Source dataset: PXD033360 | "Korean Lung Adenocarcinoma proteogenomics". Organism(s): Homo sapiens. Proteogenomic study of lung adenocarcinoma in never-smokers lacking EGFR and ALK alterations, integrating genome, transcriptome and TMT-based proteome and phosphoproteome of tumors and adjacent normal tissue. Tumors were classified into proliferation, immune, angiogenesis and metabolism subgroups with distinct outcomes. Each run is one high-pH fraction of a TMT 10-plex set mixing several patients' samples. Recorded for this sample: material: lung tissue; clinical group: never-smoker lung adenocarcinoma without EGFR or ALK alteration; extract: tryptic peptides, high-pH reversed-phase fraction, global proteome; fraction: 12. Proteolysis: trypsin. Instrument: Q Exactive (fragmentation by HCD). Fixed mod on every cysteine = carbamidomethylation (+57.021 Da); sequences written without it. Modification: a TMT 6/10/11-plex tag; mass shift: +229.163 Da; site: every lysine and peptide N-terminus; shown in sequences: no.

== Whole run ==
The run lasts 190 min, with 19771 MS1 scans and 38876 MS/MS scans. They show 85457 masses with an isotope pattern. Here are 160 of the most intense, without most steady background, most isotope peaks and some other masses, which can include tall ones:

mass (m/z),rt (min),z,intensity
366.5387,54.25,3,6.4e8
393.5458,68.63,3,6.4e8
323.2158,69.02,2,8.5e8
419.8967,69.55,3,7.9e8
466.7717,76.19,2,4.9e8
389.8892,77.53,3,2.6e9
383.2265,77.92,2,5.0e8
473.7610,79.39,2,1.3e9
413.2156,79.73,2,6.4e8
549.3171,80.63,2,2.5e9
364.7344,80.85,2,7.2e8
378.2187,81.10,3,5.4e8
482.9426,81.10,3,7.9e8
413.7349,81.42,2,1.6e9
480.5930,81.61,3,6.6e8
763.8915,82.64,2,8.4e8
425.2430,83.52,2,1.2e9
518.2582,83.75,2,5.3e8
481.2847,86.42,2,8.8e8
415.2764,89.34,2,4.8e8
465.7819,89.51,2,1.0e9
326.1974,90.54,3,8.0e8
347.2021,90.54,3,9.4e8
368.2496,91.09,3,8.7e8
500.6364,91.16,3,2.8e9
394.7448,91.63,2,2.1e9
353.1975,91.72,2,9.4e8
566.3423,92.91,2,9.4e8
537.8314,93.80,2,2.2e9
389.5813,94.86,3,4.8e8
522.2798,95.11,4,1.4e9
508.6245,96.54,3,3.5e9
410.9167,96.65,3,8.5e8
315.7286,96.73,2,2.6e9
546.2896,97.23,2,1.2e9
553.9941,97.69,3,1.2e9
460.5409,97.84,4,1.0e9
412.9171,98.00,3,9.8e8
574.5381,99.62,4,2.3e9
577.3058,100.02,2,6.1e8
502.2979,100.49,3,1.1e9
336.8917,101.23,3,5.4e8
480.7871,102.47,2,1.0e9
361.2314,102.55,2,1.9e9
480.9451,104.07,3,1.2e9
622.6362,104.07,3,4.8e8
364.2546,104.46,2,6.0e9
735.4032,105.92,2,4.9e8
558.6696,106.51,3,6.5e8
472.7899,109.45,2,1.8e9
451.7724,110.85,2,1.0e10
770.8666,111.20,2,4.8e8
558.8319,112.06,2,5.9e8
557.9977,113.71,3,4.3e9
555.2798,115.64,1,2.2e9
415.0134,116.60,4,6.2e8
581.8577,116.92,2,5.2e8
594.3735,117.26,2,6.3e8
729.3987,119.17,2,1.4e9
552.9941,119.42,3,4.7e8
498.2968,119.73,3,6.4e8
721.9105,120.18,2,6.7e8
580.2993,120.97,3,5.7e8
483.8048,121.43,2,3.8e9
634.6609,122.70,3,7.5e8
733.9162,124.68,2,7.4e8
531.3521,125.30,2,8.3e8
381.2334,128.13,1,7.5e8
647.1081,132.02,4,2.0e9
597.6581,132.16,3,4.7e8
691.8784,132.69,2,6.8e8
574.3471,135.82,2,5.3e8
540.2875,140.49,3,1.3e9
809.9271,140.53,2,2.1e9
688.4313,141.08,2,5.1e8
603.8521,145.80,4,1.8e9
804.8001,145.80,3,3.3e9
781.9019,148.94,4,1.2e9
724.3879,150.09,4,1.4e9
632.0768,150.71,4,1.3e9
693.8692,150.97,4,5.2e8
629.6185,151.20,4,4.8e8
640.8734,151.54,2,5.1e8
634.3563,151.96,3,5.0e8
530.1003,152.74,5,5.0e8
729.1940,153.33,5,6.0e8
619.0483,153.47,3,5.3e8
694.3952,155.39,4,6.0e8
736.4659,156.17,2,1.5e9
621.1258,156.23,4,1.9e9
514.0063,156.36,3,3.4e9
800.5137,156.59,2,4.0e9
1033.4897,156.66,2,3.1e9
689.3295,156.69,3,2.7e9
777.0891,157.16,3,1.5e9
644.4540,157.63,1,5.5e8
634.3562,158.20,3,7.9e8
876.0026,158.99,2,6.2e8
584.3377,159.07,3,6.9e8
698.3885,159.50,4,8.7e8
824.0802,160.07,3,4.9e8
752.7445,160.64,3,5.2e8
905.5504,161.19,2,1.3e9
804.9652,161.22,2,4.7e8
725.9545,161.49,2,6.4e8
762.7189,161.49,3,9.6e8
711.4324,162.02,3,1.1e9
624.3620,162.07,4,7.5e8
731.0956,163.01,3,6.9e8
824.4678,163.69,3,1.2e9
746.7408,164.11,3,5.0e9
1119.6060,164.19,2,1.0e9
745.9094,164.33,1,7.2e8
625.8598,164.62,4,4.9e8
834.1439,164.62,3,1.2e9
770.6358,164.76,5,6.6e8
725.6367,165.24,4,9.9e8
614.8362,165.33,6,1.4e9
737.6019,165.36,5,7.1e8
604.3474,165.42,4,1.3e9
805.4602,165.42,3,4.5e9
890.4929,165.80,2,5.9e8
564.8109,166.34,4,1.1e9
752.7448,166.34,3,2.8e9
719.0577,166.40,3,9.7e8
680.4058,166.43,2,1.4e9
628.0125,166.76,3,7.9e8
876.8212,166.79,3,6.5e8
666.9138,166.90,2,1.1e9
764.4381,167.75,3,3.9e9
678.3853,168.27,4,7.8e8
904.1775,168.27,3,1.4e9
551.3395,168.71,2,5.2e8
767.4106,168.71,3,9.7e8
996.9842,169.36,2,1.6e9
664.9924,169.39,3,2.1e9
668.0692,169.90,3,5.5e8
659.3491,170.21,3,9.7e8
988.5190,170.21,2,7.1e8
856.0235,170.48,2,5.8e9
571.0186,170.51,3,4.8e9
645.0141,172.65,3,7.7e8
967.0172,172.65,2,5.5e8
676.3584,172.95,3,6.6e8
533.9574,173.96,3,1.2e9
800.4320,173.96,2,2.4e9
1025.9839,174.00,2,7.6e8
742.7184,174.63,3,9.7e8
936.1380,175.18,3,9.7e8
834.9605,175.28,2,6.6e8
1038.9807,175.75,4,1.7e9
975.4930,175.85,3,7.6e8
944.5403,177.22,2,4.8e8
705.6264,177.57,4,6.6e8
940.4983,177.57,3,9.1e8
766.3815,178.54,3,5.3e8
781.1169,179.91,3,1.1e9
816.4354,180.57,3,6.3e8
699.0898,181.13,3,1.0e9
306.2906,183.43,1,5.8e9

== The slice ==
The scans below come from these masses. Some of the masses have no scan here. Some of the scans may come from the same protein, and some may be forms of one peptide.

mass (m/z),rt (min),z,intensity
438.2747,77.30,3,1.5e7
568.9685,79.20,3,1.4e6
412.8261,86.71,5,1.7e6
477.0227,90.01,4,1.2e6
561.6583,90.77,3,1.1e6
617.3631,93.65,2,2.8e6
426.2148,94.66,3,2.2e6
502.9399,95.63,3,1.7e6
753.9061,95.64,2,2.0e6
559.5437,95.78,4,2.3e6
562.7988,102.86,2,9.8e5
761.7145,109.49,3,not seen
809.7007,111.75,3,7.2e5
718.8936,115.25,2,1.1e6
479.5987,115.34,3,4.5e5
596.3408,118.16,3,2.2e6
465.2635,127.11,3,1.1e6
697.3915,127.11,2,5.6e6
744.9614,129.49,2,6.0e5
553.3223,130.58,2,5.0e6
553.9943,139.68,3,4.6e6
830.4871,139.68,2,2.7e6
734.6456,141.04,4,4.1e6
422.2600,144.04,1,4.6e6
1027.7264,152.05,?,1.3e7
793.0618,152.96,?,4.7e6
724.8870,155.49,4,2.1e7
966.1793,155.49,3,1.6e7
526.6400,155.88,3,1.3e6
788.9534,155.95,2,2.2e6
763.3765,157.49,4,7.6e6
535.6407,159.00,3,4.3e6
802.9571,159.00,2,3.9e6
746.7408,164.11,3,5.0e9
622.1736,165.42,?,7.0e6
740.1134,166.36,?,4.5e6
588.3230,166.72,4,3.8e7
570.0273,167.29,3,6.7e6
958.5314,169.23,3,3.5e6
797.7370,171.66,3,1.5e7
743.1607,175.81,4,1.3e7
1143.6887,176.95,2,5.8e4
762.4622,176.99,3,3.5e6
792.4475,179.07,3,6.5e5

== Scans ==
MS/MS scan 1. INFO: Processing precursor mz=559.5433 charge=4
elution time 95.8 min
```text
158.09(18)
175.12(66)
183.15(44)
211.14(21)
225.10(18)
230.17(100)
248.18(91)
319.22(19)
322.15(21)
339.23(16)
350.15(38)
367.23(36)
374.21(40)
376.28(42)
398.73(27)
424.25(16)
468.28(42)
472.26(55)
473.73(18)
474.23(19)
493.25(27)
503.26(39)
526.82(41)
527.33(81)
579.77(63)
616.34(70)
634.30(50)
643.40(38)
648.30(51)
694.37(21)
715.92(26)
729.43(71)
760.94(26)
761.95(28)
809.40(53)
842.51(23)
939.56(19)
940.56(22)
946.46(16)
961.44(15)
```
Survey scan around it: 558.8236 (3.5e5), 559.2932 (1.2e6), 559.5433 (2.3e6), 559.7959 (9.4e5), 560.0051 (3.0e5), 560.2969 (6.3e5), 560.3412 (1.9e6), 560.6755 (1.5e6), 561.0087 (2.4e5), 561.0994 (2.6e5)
Interpreted peaks: 175.12 = y1, 374.21 = y3, 503.26 = y4, 616.34 = y5, 729.43 = y6, 842.51 = y7, 939.56 = y8, 367.23 = b1, 468.28 = b2, 694.37 = b4, 809.40 = b5, 946.46 = b6, 473.73 = b6(2+), 579.77 = b8(2+), 648.30 = b9(2+), 158.09 = y1-NH3, 339.23 = a1, 183.15 = internal PL-CO, 211.14 = internal PL, 350.15 = internal DHP, 230.17 = tag ion, 474.23 = b6(2+)+i, 940.56 = y8+i
Match: HTPEDHPDHPLLLEAQR picked at isotope +1
Match confidence: very high
Source protein: Rho guanine nucleotide exchange factor 17 (ARHGEF17, Q96PE2)

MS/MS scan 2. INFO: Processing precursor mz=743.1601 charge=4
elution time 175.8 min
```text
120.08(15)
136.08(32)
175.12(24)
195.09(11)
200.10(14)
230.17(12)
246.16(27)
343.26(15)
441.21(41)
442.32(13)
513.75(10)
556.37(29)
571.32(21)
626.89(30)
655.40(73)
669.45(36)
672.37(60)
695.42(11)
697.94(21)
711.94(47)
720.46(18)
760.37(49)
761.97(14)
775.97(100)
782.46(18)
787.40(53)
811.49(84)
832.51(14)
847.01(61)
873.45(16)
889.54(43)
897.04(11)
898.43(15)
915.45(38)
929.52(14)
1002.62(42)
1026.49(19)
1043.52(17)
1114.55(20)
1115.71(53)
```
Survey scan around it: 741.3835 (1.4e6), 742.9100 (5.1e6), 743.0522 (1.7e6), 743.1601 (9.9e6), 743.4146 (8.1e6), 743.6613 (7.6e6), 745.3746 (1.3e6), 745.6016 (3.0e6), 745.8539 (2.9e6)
Interpreted peaks: 175.12 = y1, 246.16 = y2, 343.26 = b1, 442.32 = b2, 556.37 = b3, 669.45 = b4, 832.51 = b5, 889.54 = b6, 1002.62 = b7, 1115.71 = b8, 626.89 = b9(2+), 655.40 = b10(2+), 711.94 = b11(2+), 775.97 = b12(2+), 811.49 = b13(2+), 847.01 = b14(2+), 571.32 = y5-CH4SO, 672.37 = y6-CH4SO, 787.40 = y7-CH4SO, 915.45 = y8-CH4SO, 1043.52 = y9-CH4SO, 1114.55 = y10-CH4SO, 195.09 = internal HG, 200.10 = internal QA, 136.08 = immonium Y, 230.17 = tag ion
Match: LVNLYGLLHGLQAAVAQQDTLM(ox)EAR
Match confidence: very high
Source protein: Rho guanine nucleotide exchange factor 2 (ARHGEF2, Q92974)

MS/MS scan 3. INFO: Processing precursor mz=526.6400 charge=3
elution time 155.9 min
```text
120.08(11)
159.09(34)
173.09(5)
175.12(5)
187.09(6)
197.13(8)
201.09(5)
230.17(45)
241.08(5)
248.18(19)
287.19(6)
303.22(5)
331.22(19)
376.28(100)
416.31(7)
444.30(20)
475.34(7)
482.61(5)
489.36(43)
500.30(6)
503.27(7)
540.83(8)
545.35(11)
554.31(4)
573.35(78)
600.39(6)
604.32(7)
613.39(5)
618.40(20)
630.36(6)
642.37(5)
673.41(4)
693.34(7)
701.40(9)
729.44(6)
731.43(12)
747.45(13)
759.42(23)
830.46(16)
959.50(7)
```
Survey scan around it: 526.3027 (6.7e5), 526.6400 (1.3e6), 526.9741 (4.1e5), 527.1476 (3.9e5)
Interpreted peaks: 376.28 = y1, 489.36 = y2, 618.40 = y3, 747.45 = y4, 331.22 = b1, 444.30 = b2, 573.35 = b3, 759.42 = b4, 830.46 = b5, 959.50 = b6, 600.39 = y3-H2O, 729.44 = y4-H2O, 303.22 = a1, 416.31 = a2, 545.35 = a3, 731.43 = a4, 173.09 = internal AE-CO, 201.09 = internal AE, 159.09 = immonium W, 230.17 = tag ion
Match: TIEWAEEIK picked at isotope +1
Match confidence: very high
Source protein: Ubiquitin-associated protein 1 (UBAP1, Q9NZ09)

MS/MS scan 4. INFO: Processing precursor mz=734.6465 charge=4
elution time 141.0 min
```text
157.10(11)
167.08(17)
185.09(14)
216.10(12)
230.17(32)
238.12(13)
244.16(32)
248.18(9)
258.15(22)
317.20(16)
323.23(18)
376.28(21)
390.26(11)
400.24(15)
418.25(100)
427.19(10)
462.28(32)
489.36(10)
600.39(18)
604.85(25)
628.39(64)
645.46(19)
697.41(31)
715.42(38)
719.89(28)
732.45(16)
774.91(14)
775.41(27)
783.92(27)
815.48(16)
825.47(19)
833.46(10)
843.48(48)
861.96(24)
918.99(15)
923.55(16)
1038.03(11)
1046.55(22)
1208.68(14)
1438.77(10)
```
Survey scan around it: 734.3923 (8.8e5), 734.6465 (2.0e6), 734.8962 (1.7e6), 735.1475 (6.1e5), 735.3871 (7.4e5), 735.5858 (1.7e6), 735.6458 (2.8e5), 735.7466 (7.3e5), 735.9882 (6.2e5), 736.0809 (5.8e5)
Interpreted peaks: 376.28 = y1, 489.36 = y2, 645.46 = y3, 323.23 = y3(2+), 923.55 = y5, 462.28 = y5(2+), 1208.68 = y8, 604.85 = y8(2+), 1438.77 = y10, 719.89 = y10(2+), 783.92 = y11(2+), 833.46 = y12(2+), 861.96 = y13(2+), 918.99 = y14(2+), 1046.55 = y17(2+), 317.20 = b1, 418.25 = b2, 628.39 = b4, 715.42 = b5, 843.48 = b6, 774.91 = y11-H2O(2+), 775.41 = y11-NH3(2+), 1038.03 = y17-NH3(2+), 400.24 = b2-H2O, 697.41 = b5-H2O, 825.47 = b6-H2O, 390.26 = a2, 600.39 = a4, 815.48 = a6, 157.10 = internal GV, 167.08 = internal PS-H2O, 185.09 = internal PS, 216.10 = internal SQ, 427.19 = internal PSANG, 230.17 = tag ion
Match: STPLSQPSANGVQTEGLDYDRLK picked at isotope +1
Match confidence: very high
Source protein: Protein enabled homolog (ENAH, Q8N8S7)

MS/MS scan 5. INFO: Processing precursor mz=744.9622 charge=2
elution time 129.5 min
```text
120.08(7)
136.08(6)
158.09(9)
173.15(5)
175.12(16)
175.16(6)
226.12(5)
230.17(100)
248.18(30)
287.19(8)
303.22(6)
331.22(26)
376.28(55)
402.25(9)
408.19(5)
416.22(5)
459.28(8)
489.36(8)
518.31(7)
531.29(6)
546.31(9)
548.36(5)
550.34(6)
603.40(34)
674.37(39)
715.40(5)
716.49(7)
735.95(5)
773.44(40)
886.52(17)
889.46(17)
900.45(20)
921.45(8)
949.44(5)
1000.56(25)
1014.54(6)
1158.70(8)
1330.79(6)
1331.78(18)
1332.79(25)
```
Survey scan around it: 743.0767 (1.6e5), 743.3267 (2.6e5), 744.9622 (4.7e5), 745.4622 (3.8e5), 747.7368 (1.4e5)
Interpreted peaks: 376.28 = y1, 489.36 = y2, 603.40 = y3, 716.49 = y4, 1158.70 = y9, 331.22 = b1, 402.25 = b2, 459.28 = b3, 546.31 = b4, 674.37 = b5, 773.44 = b6, 886.52 = b7, 1000.56 = b8, 303.22 = a1, 518.31 = a4, 735.95 = precursor-H2O(2+), 230.17 = tag ion
Match: TAGSQVINLK
Match confidence: very high
Source protein: Zinc finger protein 532 (ZNF532, Q9HCE3)

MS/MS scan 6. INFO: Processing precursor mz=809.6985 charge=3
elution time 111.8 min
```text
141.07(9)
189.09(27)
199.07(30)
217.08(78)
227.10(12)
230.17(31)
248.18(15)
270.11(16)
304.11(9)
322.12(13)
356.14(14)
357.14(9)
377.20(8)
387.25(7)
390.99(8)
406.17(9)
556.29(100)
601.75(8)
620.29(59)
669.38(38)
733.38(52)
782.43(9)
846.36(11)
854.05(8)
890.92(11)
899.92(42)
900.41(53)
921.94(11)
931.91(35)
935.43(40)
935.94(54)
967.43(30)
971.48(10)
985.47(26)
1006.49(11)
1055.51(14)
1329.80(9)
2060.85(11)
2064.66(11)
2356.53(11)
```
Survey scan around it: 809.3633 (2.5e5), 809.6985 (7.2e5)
Interpreted peaks: 322.12 = y3, 377.20 = b1, 620.29 = b3, 733.38 = b4, 931.91 = b14(2+), 967.43 = b15(2+), 217.08 = y2-H2O, 304.11 = y3-H2O, 556.29 = b3-CH4SO, 669.38 = b4-CH4SO, 356.14 = internal PEE, 230.17 = tag ion
Match: M(ox)QDIPEETESRDGEAVASES picked at isotope +2
Match confidence: high
Source protein: Rho guanine nucleotide exchange factor 2 (ARHGEF2, Q92974)

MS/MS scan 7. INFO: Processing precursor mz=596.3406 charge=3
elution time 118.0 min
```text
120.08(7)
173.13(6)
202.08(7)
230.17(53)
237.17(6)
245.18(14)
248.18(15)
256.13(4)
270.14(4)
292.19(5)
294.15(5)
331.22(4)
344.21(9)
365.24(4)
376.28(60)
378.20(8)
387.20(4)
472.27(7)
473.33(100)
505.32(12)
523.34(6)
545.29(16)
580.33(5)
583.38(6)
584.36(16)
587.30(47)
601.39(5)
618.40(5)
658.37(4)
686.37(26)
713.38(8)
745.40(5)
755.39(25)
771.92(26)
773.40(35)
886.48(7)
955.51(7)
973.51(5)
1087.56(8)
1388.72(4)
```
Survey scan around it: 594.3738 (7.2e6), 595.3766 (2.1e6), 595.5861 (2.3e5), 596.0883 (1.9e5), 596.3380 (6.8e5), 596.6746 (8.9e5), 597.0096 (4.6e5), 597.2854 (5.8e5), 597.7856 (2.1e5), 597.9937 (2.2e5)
Interpreted peaks: 376.28 = y1, 473.33 = y2, 237.17 = y2(2+), 601.39 = y3, 658.37 = y10(2+), 344.21 = b1, 472.27 = b2, 587.30 = b3, 686.37 = b4, 773.40 = b5, 886.48 = b6, 973.51 = b7, 1087.56 = b8, 583.38 = y3-H2O, 584.36 = y3-NH3, 755.39 = b5-H2O, 955.51 = b7-H2O, 745.40 = a5, 202.08 = internal SN, 230.17 = tag ion
Match: NQDVSISNVQPK
Match confidence: very high
Source protein: RNA-binding protein 33 (RBM33, Q96EV2)

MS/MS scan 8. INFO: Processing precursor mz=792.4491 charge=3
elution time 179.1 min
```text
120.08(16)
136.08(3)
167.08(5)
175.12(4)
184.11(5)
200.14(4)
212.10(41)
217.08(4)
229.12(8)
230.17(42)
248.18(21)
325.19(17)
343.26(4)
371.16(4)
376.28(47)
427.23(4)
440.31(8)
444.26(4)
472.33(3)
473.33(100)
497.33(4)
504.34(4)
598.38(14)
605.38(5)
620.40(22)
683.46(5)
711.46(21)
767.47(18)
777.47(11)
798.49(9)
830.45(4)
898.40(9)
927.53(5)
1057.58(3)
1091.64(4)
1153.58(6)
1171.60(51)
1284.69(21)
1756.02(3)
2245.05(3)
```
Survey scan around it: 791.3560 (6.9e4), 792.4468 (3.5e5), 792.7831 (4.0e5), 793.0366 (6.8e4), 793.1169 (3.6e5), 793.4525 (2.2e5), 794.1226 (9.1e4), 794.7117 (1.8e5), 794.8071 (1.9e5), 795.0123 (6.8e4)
Interpreted peaks: 376.28 = y1, 473.33 = y2, 620.40 = y3, 767.47 = y4, 1091.64 = y7, 440.31 = b2, 497.33 = b3, 598.38 = b4, 711.46 = b5, 798.49 = b6, 927.53 = b7, 1171.60 = b9, 1284.69 = b10, 1153.58 = b9-H2O, 683.46 = a5, 184.11 = internal PN-CO, 212.10 = internal PN, 217.08 = internal SE, 229.12 = internal DL, 325.19 = internal LPN, 120.08 = immonium F, 230.17 = tag ion
Match: PLGTISEEDLPNLFFPK
Match confidence: very high
Source protein: Olfactomedin-like protein 1 (OLFML1, Q6UWY5)

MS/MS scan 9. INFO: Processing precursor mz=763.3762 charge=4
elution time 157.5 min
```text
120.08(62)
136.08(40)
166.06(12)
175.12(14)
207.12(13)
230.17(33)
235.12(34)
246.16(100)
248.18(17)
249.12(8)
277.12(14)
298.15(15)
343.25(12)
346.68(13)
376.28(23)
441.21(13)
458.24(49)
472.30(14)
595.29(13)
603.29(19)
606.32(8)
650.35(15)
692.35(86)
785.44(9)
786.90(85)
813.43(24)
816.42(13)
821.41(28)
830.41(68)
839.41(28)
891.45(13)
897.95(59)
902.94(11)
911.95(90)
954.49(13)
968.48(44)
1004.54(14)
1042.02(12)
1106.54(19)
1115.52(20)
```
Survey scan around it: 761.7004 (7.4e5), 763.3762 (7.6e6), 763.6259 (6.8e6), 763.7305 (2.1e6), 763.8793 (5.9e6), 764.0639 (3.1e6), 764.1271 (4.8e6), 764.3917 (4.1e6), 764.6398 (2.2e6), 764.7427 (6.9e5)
Interpreted peaks: 175.12 = y1, 246.16 = y2, 458.24 = y4, 595.29 = y5, 298.15 = y5(2+), 692.35 = y6, 346.68 = y6(2+), 839.41 = y7, 1115.52 = y9, 343.25 = b1, 472.30 = b2, 650.35 = b9(2+), 786.90 = b12(2+), 830.41 = b13(2+), 911.95 = b14(2+), 968.48 = b15(2+), 1042.02 = b16(2+), 1106.54 = b17(2+), 441.21 = y4-NH3, 821.41 = y7-H2O, 902.94 = b14-H2O(2+), 207.12 = internal PH-CO, 235.12 = internal PH, 249.12 = internal FE-CO, 277.12 = internal FE, 120.08 = immonium F, 136.08 = immonium Y, 230.17 = tag ion
Match: LELCATRPEGTDSYIFEFPHPDAR
Match confidence: very high
Source protein: Rho guanine nucleotide exchange factor 17 (ARHGEF17, Q96PE2)

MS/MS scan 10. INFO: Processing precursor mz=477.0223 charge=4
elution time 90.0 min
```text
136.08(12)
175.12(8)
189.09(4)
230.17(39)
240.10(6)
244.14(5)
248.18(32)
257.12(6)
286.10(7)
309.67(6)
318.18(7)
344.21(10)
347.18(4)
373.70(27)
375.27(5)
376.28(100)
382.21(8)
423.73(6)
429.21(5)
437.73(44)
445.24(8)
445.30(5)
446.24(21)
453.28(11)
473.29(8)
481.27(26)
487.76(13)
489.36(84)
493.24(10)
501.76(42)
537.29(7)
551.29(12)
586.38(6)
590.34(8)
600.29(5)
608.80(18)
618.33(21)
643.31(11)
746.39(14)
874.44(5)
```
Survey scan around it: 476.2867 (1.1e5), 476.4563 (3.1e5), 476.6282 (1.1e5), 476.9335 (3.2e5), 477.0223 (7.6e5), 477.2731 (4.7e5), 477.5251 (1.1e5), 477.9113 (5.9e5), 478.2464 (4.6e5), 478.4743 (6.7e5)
Interpreted peaks: 376.28 = y1, 489.36 = y2, 344.21 = b1, 481.27 = b2, 618.33 = b3, 309.67 = b3(2+), 746.39 = b4, 373.70 = b4(2+), 874.44 = b5, 437.73 = b5(2+), 501.76 = b6(2+), 551.29 = b7(2+), 608.80 = b8(2+), 429.21 = b5-NH3(2+), 493.24 = b6-NH3(2+), 600.29 = b8-NH3(2+), 643.31 = b9-H2O(2+), 453.28 = a2, 590.34 = a3, 257.12 = internal QQ, 230.17 = tag ion
Match: NHHQQQVDSIIK
Match confidence: very high
Source protein: Golgin subfamily A member 4 (GOLGA4, Q13439)

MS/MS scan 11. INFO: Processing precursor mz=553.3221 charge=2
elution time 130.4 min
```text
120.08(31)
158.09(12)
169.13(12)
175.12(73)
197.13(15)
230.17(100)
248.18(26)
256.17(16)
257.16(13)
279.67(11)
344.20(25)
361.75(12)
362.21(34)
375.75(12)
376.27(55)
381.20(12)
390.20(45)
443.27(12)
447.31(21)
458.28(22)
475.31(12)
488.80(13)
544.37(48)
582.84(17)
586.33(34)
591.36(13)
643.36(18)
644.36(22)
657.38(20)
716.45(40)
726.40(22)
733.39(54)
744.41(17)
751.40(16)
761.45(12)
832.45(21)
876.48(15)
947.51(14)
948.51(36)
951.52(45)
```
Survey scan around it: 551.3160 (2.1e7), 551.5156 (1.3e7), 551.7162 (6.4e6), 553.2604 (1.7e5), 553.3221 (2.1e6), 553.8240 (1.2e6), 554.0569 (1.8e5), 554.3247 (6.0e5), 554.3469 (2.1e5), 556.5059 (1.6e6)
Interpreted peaks: 175.12 = y1, 716.45 = y6, 390.20 = b1, 586.33 = b3, 733.39 = b4, 832.45 = b5, 158.09 = y1-NH3, 257.16 = y2-NH3, 362.21 = a1, 344.20 = internal PVF, 443.27 = internal PVFV, 120.08 = immonium F, 230.17 = tag ion
Match: CPVFVVR
Match confidence: very high
Source protein: pre-mRNA 3' end processing protein WDR33 (WDR33, Q9C0J8)

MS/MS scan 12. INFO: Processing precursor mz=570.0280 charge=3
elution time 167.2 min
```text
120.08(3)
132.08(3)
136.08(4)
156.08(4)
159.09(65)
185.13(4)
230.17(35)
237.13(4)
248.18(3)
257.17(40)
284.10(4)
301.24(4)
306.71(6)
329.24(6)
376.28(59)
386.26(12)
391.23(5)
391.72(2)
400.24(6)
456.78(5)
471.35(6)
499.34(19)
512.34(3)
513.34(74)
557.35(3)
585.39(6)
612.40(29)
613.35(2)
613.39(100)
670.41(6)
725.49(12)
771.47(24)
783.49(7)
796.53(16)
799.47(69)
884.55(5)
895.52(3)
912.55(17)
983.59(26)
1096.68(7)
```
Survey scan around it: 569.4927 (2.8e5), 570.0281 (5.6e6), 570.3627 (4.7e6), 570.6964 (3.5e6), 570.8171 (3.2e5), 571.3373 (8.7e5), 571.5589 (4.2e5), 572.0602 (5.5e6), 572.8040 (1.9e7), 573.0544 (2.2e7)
Interpreted peaks: 376.28 = y1, 513.34 = y2, 257.17 = y2(2+), 612.40 = y3, 306.71 = y3(2+), 725.49 = y4, 796.53 = y5, 329.24 = b1, 386.26 = b2, 499.34 = b3, 613.39 = b4, 799.47 = b5, 912.55 = b6, 983.59 = b7, 1096.68 = b8, 895.52 = b6-NH3, 301.24 = a1, 471.35 = a3, 585.39 = a4, 771.47 = a5, 884.55 = a6, 185.13 = internal LA, 237.13 = internal VH, 159.09 = immonium W, 230.17 = tag ion
Match: VGLNWLALVHK
Match confidence: very high
Source protein: SWI/SNF-related matrix-associated actin-dependent regulator of chromatin subfamily A containing DEAD/H box 1 (SMARCAD1, Q9H4L7)

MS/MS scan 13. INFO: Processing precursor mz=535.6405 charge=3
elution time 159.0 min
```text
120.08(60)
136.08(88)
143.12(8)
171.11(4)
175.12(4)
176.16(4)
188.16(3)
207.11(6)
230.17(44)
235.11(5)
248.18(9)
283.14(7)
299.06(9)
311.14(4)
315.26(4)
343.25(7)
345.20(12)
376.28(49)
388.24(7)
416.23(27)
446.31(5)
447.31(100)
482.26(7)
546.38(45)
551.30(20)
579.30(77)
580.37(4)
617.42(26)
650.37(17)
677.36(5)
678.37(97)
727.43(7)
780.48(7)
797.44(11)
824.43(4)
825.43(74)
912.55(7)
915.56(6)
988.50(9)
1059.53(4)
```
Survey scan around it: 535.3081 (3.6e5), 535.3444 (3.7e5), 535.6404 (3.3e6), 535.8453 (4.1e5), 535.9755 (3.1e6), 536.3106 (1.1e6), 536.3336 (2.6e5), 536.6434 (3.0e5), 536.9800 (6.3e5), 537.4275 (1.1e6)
Interpreted peaks: 376.28 = y1, 447.31 = y2, 546.38 = y3, 617.42 = y4, 780.48 = y5, 345.20 = b1, 416.23 = b2, 579.30 = b3, 678.37 = b4, 825.43 = b5, 988.50 = b6, 1059.53 = b7, 388.24 = a2, 551.30 = a3, 650.37 = a4, 797.44 = a5, 143.12 = internal AV-CO, 171.11 = internal AV, 207.11 = internal AY-CO, 235.11 = internal AY, 283.14 = internal FY-CO, 311.14 = internal FY, 120.08 = immonium F, 136.08 = immonium Y, 230.17 = tag ion
Match: DAYVFYAVAK
Match confidence: very high
Source protein: Cadherin-17 (CDH17, Q12864)

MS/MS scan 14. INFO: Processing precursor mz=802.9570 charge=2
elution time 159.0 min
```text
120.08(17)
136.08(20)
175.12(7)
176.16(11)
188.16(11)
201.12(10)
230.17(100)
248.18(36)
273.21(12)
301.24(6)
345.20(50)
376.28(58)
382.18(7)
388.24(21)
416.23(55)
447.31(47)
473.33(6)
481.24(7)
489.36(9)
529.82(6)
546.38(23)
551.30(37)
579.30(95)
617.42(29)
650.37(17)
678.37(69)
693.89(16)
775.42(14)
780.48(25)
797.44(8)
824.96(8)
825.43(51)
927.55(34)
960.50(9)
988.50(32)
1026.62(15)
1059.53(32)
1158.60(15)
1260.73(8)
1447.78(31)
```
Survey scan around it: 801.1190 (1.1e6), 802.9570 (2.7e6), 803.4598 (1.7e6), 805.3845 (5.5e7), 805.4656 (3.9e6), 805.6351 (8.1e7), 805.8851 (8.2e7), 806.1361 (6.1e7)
The same neutral mass as scan 13, in a different charge state and at about the same time. Shared peaks include scan 13's b5, b6, b7, y1, y2, y3, y4 and y5.
Interpreted peaks: 376.28 = y1, 447.31 = y2, 546.38 = y3, 617.42 = y4, 780.48 = y5, 927.55 = y6, 1026.62 = y7, 345.20 = b1, 416.23 = b2, 579.30 = b3, 678.37 = b4, 825.43 = b5, 988.50 = b6, 1059.53 = b7, 1158.60 = b8, 388.24 = a2, 551.30 = a3, 650.37 = a4, 797.44 = a5, 960.50 = a6, 382.18 = internal FYA, 481.24 = internal AYVF, 120.08 = immonium F, 136.08 = immonium Y, 230.17 = tag ion
Match: DAYVFYAVAK
Match confidence: very high
Source protein: Cadherin-17 (CDH17, Q12864)

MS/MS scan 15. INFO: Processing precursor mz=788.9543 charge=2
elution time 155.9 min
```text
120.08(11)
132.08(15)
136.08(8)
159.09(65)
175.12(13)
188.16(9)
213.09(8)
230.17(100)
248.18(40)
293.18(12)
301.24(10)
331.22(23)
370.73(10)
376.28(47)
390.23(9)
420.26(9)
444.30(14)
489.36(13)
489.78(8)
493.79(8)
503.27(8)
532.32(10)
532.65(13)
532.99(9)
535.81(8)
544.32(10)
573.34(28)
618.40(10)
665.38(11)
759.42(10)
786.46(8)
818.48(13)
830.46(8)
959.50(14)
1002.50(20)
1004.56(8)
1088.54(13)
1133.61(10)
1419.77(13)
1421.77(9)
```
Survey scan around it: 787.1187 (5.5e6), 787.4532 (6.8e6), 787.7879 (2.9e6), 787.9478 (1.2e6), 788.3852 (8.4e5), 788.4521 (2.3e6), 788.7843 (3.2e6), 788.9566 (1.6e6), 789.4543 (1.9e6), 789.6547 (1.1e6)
Interpreted peaks: 376.28 = y1, 489.36 = y2, 618.40 = y3, 818.48 = y5, 1004.56 = y6, 1133.61 = y7, 331.22 = b1, 444.30 = b2, 573.34 = b3, 759.42 = b4, 830.46 = b5, 959.50 = b6, 1088.54 = b7, 159.09 = immonium W, 230.17 = tag ion
Match: TIEWAEEIK
Match confidence: very high
Source protein: Ubiquitin-associated protein 1 (UBAP1, Q9NZ09)

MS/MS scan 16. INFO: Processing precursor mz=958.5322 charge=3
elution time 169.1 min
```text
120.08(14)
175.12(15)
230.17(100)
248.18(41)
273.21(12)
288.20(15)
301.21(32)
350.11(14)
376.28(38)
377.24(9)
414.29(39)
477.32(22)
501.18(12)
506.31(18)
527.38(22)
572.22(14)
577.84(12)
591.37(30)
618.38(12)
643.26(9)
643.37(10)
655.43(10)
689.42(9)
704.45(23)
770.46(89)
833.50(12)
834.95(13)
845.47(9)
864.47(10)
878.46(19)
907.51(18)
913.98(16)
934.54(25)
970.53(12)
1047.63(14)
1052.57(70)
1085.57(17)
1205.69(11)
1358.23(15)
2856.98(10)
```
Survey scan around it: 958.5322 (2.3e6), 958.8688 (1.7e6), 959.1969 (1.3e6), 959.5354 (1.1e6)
Interpreted peaks: 376.28 = y1, 477.32 = y2, 591.37 = y3, 704.45 = y4, 833.50 = y5, 934.54 = y6, 1047.63 = y7, 1205.69 = y9, 1052.57 = y17(2+), 301.21 = b1, 414.29 = b2, 527.38 = b3, 655.43 = b4, 770.46 = b5, 577.84 = b8(2+), 834.95 = b13(2+), 878.46 = b14(2+), 913.98 = b15(2+), 970.53 = b16(2+), 1085.57 = b18(2+), 273.21 = a1, 230.17 = tag ion
Match: ALIQDIRDCSGPLSALTELNTK
Match confidence: very high
Source protein: Vesicle transport protein SEC20 (BNIP1, Q12981)

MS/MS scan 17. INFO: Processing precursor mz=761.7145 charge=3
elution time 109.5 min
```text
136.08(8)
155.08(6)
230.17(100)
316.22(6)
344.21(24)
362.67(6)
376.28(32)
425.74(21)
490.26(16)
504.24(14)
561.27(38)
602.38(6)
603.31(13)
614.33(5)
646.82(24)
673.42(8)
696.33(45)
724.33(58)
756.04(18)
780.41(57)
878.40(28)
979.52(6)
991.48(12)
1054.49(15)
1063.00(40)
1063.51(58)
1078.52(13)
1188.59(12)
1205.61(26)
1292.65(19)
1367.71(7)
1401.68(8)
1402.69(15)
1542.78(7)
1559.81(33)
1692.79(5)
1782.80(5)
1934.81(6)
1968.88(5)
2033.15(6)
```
Interpreted peaks: 376.28 = y1, 425.74 = y5(2+), 979.52 = y6, 490.26 = y6(2+), 1205.61 = y8, 603.31 = y8(2+), 1292.65 = y9, 646.82 = y9(2+), 1559.81 = y12, 780.41 = y12(2+), 344.21 = b1, 504.24 = b2, 561.27 = b3, 724.33 = b4, 878.40 = b6, 991.48 = b7, 1078.52 = b8, 602.38 = y3-NH3, 673.42 = y4-NH3, 1188.59 = y8-NH3, 1542.78 = y12-NH3, 316.22 = a1, 696.33 = a4, 756.04 = precursor-NH3(3+), 155.08 = internal PG, 136.08 = immonium Y, 230.17 = tag ion
Match: NCGYPGISPEECASRK
Match confidence: very high
Source protein: Trefoil factor 2 (TFF2, Q03403)

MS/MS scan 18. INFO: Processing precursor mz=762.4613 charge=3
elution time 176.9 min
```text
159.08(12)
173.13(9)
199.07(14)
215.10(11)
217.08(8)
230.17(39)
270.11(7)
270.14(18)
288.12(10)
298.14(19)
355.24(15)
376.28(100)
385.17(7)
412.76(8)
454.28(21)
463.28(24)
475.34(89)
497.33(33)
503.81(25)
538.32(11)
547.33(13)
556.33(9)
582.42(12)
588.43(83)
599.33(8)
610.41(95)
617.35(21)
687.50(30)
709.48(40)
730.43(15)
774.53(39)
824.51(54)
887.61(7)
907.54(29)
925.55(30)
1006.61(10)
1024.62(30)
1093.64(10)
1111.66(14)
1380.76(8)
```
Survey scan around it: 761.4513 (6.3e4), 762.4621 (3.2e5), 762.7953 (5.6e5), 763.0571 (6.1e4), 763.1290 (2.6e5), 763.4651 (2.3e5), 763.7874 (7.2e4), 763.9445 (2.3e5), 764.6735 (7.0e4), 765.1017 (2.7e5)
Interpreted peaks: 376.28 = y1, 475.34 = y2, 588.43 = y3, 687.50 = y4, 774.53 = y5, 887.61 = y6, 497.33 = b3, 610.41 = b4, 709.48 = b5, 824.51 = b6, 925.55 = b7, 1024.62 = b8, 1111.66 = b9, 907.54 = b7-H2O, 1006.61 = b8-H2O, 1093.64 = b9-H2O, 1380.76 = b12-H2O, 582.42 = a4, 159.08 = internal SA, 199.07 = internal DT-H2O, 215.10 = internal VD, 217.08 = internal DT, 270.11 = internal SAE-H2O, 288.12 = internal SAE, 538.32 = internal PLIVD, 230.17 = tag ion
Match: GPLIVDTVSAESLSVLVK
Match confidence: very high
Source protein: Alanine--tRNA ligase, mitochondrial (AARS2, Q5JTZ9)

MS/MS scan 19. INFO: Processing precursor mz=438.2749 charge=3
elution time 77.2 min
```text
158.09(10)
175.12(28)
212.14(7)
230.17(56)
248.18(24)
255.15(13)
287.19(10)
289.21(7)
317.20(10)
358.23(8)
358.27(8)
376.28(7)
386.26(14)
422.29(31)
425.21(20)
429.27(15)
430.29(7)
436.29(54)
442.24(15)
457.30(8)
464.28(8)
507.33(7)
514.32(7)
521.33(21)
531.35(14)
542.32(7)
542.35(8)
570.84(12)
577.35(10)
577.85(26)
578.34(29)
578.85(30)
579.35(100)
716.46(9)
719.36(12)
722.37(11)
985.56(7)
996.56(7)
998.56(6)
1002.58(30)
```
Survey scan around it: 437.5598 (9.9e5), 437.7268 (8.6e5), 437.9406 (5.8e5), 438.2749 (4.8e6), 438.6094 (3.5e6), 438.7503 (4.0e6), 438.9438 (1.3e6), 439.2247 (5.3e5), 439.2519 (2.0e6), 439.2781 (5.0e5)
Interpreted peaks: 175.12 = y1, 442.24 = y4, 464.28 = y7(2+), 287.19 = b1, 386.26 = b2, 457.30 = b3, 514.32 = b4, 436.29 = b5(2+), 521.33 = b7(2+), 158.09 = y1-NH3, 255.15 = y2-NH3, 425.21 = y4-NH3, 358.27 = a2, 230.17 = tag ion
Match: GVAGKP(ox)GPR
Match confidence: moderate
Source protein: Collagen alpha-1(XI) chain (COL11A1, P12107), if the peptide is right

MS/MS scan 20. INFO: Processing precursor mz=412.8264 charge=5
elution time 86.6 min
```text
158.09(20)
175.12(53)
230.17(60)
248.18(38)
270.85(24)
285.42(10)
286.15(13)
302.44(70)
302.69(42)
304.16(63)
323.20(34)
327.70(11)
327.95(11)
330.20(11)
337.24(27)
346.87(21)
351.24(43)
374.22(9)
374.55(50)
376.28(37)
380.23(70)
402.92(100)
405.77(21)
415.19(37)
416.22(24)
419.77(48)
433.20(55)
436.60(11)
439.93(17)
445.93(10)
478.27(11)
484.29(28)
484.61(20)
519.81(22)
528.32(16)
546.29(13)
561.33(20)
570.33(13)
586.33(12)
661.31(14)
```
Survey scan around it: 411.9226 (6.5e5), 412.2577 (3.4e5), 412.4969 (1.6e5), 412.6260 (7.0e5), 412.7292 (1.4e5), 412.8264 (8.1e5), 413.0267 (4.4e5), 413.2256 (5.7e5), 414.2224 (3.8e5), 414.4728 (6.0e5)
Interpreted peaks: nothing assigned
Match: no reliable match

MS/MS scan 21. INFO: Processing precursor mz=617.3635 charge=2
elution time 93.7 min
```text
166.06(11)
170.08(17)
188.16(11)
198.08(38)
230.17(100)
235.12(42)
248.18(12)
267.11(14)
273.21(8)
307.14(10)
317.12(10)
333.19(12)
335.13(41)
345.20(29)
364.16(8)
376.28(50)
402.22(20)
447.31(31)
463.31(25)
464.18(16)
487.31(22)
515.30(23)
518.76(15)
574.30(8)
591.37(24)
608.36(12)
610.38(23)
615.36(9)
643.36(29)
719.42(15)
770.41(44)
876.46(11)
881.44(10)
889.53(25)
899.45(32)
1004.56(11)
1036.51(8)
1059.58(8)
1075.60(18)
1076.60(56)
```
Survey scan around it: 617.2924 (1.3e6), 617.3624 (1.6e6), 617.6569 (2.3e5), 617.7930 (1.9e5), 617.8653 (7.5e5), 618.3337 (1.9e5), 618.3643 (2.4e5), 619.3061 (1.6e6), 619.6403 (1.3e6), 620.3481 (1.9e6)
Interpreted peaks: 376.28 = y1, 463.31 = y2, 591.37 = y3, 719.42 = y4, 889.53 = y6, 345.20 = b1, 402.22 = b2, 515.30 = b3, 643.36 = b4, 487.31 = a3, 615.36 = a4, 608.36 = precursor-H2O(2+), 230.17 = tag ion
Match: DGLQQSK
Match confidence: very high
Source protein: Choline/ethanolamine kinase (CHKB, Q9Y259)

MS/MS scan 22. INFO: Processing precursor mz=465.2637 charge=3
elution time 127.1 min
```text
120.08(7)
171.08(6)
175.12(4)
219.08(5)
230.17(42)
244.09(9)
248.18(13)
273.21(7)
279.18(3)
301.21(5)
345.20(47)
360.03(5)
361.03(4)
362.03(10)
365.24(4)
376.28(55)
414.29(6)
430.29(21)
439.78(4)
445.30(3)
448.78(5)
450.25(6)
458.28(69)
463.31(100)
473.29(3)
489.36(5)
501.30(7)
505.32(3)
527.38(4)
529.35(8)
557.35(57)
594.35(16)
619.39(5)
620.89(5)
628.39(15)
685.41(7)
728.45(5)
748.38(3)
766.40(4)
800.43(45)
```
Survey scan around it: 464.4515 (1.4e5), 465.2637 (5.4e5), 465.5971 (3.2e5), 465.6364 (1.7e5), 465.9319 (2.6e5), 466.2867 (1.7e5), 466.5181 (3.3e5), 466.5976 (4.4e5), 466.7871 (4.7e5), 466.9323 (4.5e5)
Interpreted peaks: 376.28 = y1, 463.31 = y2, 594.35 = y3, 766.40 = y5, 345.20 = b1, 458.28 = b2, 557.35 = b3, 628.39 = b4, 685.41 = b5, 800.43 = b6, 445.30 = y2-H2O, 748.38 = y5-H2O, 430.29 = a2, 529.35 = a3, 219.08 = internal MS, 244.09 = internal AGD, 230.17 = tag ion
Match: DIVAGDMSK
Match confidence: very high
Source protein: Lymphocyte-specific protein 1 (LSP1, P33241)

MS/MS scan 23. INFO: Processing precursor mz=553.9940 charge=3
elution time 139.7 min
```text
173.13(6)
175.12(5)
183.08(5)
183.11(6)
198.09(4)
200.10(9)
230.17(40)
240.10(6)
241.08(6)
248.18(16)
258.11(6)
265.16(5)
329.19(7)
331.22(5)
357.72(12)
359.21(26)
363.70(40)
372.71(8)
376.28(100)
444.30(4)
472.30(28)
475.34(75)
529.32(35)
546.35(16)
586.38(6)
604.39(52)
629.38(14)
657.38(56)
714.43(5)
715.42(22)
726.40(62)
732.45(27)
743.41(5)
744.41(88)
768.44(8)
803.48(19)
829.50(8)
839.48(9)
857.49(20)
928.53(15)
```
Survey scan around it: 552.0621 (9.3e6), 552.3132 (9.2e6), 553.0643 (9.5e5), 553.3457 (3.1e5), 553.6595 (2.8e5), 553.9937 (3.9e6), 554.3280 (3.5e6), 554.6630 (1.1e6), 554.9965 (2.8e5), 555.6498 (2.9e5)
Interpreted peaks: 376.28 = y1, 475.34 = y2, 604.39 = y3, 732.45 = y4, 803.48 = y5, 359.21 = b1, 472.30 = b2, 529.32 = b3, 657.38 = b4, 744.41 = b5, 857.49 = b6, 928.53 = b7, 586.38 = y3-H2O, 714.43 = y4-H2O, 715.42 = y4-NH3, 357.72 = y4-H2O(2+), 726.40 = b5-H2O, 839.48 = b6-H2O, 331.22 = a1, 444.30 = a2, 629.38 = a4, 829.50 = a6, 200.10 = internal AQ, 240.10 = internal QE-H2O, 258.11 = internal QE, 230.17 = tag ion
Match: ELGQSLAQEVK
Match confidence: very high
Source protein: Alanine--tRNA ligase, mitochondrial (AARS2, Q5JTZ9)

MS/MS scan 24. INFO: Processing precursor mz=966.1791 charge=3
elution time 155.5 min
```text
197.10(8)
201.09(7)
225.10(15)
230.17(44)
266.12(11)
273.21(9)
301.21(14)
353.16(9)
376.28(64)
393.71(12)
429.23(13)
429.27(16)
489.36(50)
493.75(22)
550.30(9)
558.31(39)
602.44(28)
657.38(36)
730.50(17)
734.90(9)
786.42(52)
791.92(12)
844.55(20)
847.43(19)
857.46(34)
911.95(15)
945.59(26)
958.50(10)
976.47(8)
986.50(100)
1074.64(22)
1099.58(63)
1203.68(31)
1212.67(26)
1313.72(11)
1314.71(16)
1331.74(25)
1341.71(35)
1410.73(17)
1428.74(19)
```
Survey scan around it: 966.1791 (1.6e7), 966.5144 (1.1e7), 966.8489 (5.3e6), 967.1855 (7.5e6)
Interpreted peaks: 376.28 = y1, 489.36 = y2, 602.44 = y3, 730.50 = y4, 844.55 = y5, 945.59 = y6, 1074.64 = y7, 1203.68 = y8, 1331.74 = y9, 734.90 = y10(2+), 301.21 = b1, 429.27 = b2, 558.31 = b3, 657.38 = b4, 786.42 = b5, 857.46 = b6, 986.50 = b7, 1099.58 = b8, 1212.67 = b9, 1341.71 = b10, 1428.74 = b11, 847.43 = b13(2+), 911.95 = b14(2+), 976.47 = b15(2+), 1313.72 = y9-H2O, 1314.71 = y9-NH3, 1410.73 = b11-H2O, 273.21 = a1, 958.50 = a7, 197.10 = internal SH-CO, 201.09 = internal EA, 225.10 = internal SH, 266.12 = internal HQ, 353.16 = internal SHQ, 230.17 = tag ion
Match: AQEVEAELLESHQEETNQLLK
Match confidence: very high
Source protein: Golgin subfamily A member 4 (GOLGA4, Q13439)

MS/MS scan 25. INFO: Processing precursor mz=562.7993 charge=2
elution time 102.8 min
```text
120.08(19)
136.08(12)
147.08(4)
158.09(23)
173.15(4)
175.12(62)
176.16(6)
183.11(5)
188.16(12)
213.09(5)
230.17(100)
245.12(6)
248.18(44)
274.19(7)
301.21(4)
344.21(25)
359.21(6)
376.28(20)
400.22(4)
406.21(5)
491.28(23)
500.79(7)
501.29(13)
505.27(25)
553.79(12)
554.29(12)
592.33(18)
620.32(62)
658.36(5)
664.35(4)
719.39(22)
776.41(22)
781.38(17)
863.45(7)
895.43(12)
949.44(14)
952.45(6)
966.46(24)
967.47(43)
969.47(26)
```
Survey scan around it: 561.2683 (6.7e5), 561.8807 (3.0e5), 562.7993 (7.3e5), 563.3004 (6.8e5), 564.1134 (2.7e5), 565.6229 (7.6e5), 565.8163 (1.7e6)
Interpreted peaks: 175.12 = y1, 406.21 = y4, 505.27 = y5, 781.38 = y7, 344.21 = b1, 491.28 = b2, 620.32 = b3, 719.39 = b4, 776.41 = b5, 863.45 = b6, 158.09 = y1-NH3, 245.12 = y2-NH3, 592.33 = a3, 553.79 = precursor-H2O(2+), 554.29 = precursor-NH3(2+), 120.08 = immonium F, 230.17 = tag ion
Match: NFEVGSSR
Match confidence: very high
Source protein: Anamorsin (CIAPIN1, Q6FI81)

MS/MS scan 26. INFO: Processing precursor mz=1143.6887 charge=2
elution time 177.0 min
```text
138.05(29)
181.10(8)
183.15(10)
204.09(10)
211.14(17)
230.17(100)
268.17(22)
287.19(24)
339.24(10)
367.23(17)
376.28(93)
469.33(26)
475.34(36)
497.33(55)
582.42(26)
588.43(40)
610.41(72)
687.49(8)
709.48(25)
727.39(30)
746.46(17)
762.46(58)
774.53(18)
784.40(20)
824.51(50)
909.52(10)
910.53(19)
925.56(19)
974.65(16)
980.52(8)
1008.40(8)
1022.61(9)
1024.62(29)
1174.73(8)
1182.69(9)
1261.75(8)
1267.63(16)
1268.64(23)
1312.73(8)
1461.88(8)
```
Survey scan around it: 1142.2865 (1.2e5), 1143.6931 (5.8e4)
Interpreted peaks: 376.28 = y1, 475.34 = y2, 588.43 = y3, 687.49 = y4, 774.53 = y5, 974.65 = y7, 1174.73 = y9, 1261.75 = y10, 1461.88 = y12, 287.19 = b1, 497.33 = b3, 610.41 = b4, 709.48 = b5, 824.51 = b6, 925.56 = b7, 1024.62 = b8, 1182.69 = b10, 469.33 = a3, 582.42 = a4, 183.15 = internal PL-CO, 211.14 = internal PL, 230.17 = tag ion
Match: GPLIVDTVSAESLSVLVK picked at isotope +1
Match confidence: very high
Source protein: Alanine--tRNA ligase, mitochondrial (AARS2, Q5JTZ9)

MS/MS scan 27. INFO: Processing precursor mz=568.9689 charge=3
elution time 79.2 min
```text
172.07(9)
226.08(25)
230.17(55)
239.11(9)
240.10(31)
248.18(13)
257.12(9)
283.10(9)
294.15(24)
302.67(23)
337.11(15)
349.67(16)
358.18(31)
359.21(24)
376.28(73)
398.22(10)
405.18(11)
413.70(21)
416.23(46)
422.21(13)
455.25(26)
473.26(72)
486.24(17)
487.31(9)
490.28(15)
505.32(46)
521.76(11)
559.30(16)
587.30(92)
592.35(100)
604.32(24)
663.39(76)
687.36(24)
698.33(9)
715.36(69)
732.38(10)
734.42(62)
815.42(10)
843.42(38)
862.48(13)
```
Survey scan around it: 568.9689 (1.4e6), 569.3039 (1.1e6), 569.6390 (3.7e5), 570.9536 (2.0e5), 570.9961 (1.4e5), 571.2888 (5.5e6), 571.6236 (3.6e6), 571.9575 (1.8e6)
Interpreted peaks: 376.28 = y1, 505.32 = y2, 592.35 = y3, 663.39 = y4, 734.42 = y5, 862.48 = y6, 359.21 = b1, 416.23 = b2, 473.26 = b3, 587.30 = b4, 715.36 = b5, 843.42 = b6, 487.31 = y2-H2O, 398.22 = b2-H2O, 455.25 = b3-H2O, 698.33 = b5-NH3, 559.30 = a4, 687.36 = a5, 815.42 = a6, 172.07 = internal GN, 257.12 = internal QQ, 230.17 = tag ion
Match: EGGNQQQAASEK
Match confidence: very high
Source protein: Golgin subfamily A member 4 (GOLGA4, Q13439)

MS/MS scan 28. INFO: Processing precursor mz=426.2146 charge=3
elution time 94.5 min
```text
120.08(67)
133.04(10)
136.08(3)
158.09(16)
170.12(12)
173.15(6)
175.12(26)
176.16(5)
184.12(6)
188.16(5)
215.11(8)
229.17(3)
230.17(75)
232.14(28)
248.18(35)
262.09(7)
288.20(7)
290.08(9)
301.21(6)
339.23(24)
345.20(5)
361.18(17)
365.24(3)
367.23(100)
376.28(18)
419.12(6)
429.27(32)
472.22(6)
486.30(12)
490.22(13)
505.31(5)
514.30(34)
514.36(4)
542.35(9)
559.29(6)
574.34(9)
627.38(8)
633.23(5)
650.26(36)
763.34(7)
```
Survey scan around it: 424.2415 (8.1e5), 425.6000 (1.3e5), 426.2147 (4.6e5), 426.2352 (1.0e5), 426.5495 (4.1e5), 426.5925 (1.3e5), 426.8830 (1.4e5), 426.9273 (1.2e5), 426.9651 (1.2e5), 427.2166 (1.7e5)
Interpreted peaks: 175.12 = y1, 232.14 = y2, 361.18 = y3, 490.22 = y4, 650.26 = y5, 763.34 = y6, 367.23 = b1, 184.12 = b1(2+), 514.30 = b2, 627.38 = b3, 158.09 = y1-NH3, 215.11 = y2-NH3, 472.22 = y4-H2O, 633.23 = y5-NH3, 339.23 = a1, 486.30 = a2, 262.09 = internal CE-CO, 290.08 = internal CE, 419.12 = internal CEE, 120.08 = immonium F, 133.04 = immonium C(cam), 230.17 = tag ion
Match: HFLCEEGR
Match confidence: very high
Source protein: E3 ubiquitin-protein ligase ZNF598 (ZNF598, Q86UK7)

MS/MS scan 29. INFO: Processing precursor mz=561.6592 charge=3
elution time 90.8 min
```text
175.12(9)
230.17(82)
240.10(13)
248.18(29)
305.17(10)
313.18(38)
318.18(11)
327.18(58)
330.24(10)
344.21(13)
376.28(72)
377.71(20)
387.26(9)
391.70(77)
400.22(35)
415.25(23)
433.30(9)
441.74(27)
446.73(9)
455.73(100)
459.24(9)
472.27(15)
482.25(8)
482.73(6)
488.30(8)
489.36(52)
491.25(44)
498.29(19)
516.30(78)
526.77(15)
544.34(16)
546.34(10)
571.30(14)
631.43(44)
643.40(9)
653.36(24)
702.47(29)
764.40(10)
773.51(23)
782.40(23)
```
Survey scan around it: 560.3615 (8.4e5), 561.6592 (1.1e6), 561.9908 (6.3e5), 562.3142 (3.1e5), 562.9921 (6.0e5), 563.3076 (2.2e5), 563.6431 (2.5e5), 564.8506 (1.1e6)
Interpreted peaks: 376.28 = y1, 489.36 = y2, 631.43 = y4, 702.47 = y5, 773.51 = y6, 387.26 = y6(2+), 344.21 = b1, 415.25 = b2, 516.30 = b3, 653.36 = b4, 327.18 = b4(2+), 782.40 = b5, 391.70 = b5(2+), 455.73 = b6(2+), 491.25 = b7(2+), 526.77 = b8(2+), 498.29 = b3-H2O, 318.18 = b4-H2O(2+), 446.73 = b6-H2O(2+), 482.25 = b7-H2O(2+), 482.73 = b7-NH3(2+), 488.30 = a3, 230.17 = tag ion
Match: NATHEQAAAALK
Match confidence: very high
Source protein: Disks large homolog 3 (DLG3, Q92796)

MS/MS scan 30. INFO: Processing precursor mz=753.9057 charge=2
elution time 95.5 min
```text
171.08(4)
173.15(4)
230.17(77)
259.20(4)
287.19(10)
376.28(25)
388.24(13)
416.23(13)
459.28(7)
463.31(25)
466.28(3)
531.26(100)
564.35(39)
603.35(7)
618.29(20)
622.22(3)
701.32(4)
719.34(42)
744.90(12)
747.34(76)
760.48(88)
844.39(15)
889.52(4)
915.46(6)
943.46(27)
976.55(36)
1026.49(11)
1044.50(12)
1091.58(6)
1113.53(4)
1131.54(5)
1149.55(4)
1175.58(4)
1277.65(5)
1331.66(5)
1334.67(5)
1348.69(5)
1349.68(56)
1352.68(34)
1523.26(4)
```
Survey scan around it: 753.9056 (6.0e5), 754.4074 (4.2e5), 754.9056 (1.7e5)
Interpreted peaks: 376.28 = y1, 463.31 = y2, 564.35 = y3, 760.48 = y5, 889.52 = y6, 976.55 = y7, 1091.58 = y8, 287.19 = b1, 416.23 = b2, 531.26 = b3, 618.29 = b4, 747.34 = b5, 844.39 = b6, 943.46 = b7, 1044.50 = b8, 1131.54 = b9, 1026.49 = b8-H2O, 1113.53 = b9-H2O, 259.20 = a1, 388.24 = a2, 719.34 = a5, 915.46 = a7, 744.90 = precursor-H2O(2+), 230.17 = tag ion
Match: GEDSEPVTSK
Match confidence: very high
Source protein: Protein enabled homolog (ENAH, Q8N8S7)

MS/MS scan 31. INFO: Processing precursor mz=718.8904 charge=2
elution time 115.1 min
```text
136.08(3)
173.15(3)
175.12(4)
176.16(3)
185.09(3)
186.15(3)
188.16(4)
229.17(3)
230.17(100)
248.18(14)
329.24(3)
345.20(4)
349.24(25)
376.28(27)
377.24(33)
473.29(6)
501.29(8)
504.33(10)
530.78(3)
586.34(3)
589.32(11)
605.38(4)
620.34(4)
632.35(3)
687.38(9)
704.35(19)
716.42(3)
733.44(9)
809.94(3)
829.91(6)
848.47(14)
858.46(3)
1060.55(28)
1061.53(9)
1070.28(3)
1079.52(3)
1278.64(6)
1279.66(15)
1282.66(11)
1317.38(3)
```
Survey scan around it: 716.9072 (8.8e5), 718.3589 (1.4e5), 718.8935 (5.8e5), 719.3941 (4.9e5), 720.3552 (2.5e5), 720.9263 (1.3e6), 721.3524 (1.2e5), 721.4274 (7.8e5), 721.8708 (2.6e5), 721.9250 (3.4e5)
Interpreted peaks: 376.28 = y1, 504.33 = y2, 605.38 = y3, 733.44 = y4, 848.47 = y5, 1060.55 = y7, 530.78 = y7(2+), 377.24 = b1, 589.32 = b3, 704.35 = b4, 716.42 = y4-NH3, 349.24 = a1, 230.17 = tag ion
Match: FPDDQTQK
Match confidence: very high
Source protein: Golgin subfamily A member 4 (GOLGA4, Q13439)

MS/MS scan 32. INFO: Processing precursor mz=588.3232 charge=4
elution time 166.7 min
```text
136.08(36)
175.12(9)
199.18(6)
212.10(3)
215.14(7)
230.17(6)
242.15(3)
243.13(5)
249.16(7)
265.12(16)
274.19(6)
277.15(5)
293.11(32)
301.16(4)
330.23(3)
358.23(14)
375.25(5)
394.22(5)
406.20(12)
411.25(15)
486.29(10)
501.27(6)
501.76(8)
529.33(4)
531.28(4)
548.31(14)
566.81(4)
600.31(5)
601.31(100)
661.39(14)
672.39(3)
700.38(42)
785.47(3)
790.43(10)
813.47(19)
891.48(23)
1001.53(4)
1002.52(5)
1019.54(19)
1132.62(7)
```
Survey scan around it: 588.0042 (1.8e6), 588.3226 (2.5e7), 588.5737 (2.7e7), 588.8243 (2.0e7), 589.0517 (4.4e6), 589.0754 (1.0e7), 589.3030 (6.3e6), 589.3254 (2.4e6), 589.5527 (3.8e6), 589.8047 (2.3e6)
Interpreted peaks: 175.12 = y1, 274.19 = y2, 411.25 = y3, 548.31 = y4, 661.39 = y5, 790.43 = y6, 891.48 = y7, 1019.54 = y8, 1132.62 = y9, 566.81 = y9(2+), 358.23 = b1, 486.29 = b2, 601.31 = b3, 700.38 = b4, 813.47 = b5, 394.22 = y3-NH3, 531.28 = y4-NH3, 1001.53 = y8-H2O, 501.27 = y8-H2O(2+), 501.76 = y8-NH3(2+), 330.23 = a1, 672.39 = a4, 785.47 = a5, 215.14 = internal EL-CO, 242.15 = internal IQ, 243.13 = internal EL, 249.16 = internal IY-CO, 265.12 = internal YE-CO, 277.15 = internal IY, 293.11 = internal YE, 406.20 = internal IYE, 136.08 = immonium Y, 230.17 = tag ion
Match: QQDVIYELIQTELHHVR
Match confidence: very high
Source protein: Rho guanine nucleotide exchange factor 2 (ARHGEF2, Q92974)

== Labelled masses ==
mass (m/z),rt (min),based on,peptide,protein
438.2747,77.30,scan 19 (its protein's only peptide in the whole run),GVAGKP(ox)GPR (uncertain),"COL11A1, if the peptide is right (rests on one peptide)"
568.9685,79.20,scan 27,EGGNQQQAASEK,GOLGA4
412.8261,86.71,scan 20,no label,-
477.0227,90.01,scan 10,NHHQQQVDSIIK,GOLGA4
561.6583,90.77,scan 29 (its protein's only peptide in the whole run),NATHEQAAAALK,DLG3 (rests on one peptide)
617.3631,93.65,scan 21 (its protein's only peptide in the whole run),DGLQQSK,CHKB (rests on one peptide)
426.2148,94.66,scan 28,HFLCEEGR,ZNF598
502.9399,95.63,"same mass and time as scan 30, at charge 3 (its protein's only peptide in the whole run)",GEDSEPVTSK,ENAH (rests on one peptide)
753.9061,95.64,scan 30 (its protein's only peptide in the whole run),GEDSEPVTSK,ENAH (rests on one peptide)
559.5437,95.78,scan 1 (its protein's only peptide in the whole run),HTPEDHPDHPLLLEAQR picked at isotope +1,ARHGEF17 (rests on one peptide)
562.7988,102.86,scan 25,NFEVGSSR,CIAPIN1
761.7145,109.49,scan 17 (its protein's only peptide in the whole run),NCGYPGISPEECASRK,TFF2 (rests on one peptide)
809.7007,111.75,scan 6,M(ox)QDIPEETESRDGEAVASES picked at isotope +2,ARHGEF2
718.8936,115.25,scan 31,FPDDQTQK,GOLGA4
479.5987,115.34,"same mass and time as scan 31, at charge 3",FPDDQTQK,GOLGA4
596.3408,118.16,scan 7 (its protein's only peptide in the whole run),NQDVSISNVQPK,RBM33 (rests on one peptide)
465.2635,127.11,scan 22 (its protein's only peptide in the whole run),DIVAGDMSK,LSP1 (rests on one peptide)
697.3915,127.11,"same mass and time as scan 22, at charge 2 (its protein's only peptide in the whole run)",DIVAGDMSK,LSP1 (rests on one peptide)
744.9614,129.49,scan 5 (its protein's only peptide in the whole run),TAGSQVINLK,ZNF532 (rests on one peptide)
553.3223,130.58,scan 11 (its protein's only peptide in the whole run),CPVFVVR,WDR33 (rests on one peptide)
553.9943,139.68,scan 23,ELGQSLAQEVK,AARS2
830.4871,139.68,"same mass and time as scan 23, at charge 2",ELGQSLAQEVK,AARS2
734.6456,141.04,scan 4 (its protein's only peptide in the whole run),STPLSQPSANGVQTEGLDYDRLK picked at isotope +1,ENAH (rests on one peptide)
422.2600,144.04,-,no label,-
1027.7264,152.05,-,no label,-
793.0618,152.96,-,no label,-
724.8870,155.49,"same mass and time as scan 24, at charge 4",AQEVEAELLESHQEETNQLLK,GOLGA4
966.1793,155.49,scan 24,AQEVEAELLESHQEETNQLLK,GOLGA4
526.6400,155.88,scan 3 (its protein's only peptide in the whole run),TIEWAEEIK picked at isotope +1,UBAP1 (rests on one peptide)
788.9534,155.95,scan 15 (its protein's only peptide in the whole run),TIEWAEEIK,UBAP1 (rests on one peptide)
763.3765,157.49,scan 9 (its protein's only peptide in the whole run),LELCATRPEGTDSYIFEFPHPDAR,ARHGEF17 (rests on one peptide)
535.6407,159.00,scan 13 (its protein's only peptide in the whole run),DAYVFYAVAK,CDH17 (rests on one peptide)
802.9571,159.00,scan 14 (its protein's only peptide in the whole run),DAYVFYAVAK,CDH17 (rests on one peptide)
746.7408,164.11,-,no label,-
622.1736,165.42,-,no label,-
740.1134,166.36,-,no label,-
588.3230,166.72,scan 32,QQDVIYELIQTELHHVR,ARHGEF2
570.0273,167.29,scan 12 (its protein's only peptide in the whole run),VGLNWLALVHK,SMARCAD1 (rests on one peptide)
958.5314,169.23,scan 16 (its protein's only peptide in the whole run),ALIQDIRDCSGPLSALTELNTK,BNIP1 (rests on one peptide)
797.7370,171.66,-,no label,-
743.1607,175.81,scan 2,LVNLYGLLHGLQAAVAQQDTLM(ox)EAR,ARHGEF2
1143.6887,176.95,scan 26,GPLIVDTVSAESLSVLVK picked at isotope +1,AARS2
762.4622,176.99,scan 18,GPLIVDTVSAESLSVLVK,AARS2
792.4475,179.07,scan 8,PLGTISEEDLPNLFFPK,OLFML1

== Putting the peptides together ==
- Scans 1 and 9: 2 peptides of Rho guanine nucleotide exchange factor 17 (ARHGEF17, Q96PE2). These scans cover residues 1226-1242 and 1436-1459 of its 2063 residues.
- Scans 2, 6 and 32: 3 peptides of Rho guanine nucleotide exchange factor 2 (ARHGEF2, Q92974). These scans cover residues 236-252, 742-766 and 967-986 of its 986 residues.
- Scans 4 and 30: 2 peptides of Protein enabled homolog (ENAH, Q8N8S7). These scans cover residues 474-483 and 537-559 of its 591 residues.
- Scans 10, 24, 27 and 31: 4 peptides of Golgin subfamily A member 4 (GOLGA4, Q13439). These scans cover residues 730-741, 1326-1337, 2023-2043 and 2204-2211 of its 2230 residues.
- Scans 18, 23 and 26: 2 peptides of Alanine--tRNA ligase, mitochondrial (AARS2, Q5JTZ9). These scans cover residues 791-801 and 881-898 of its 985 residues.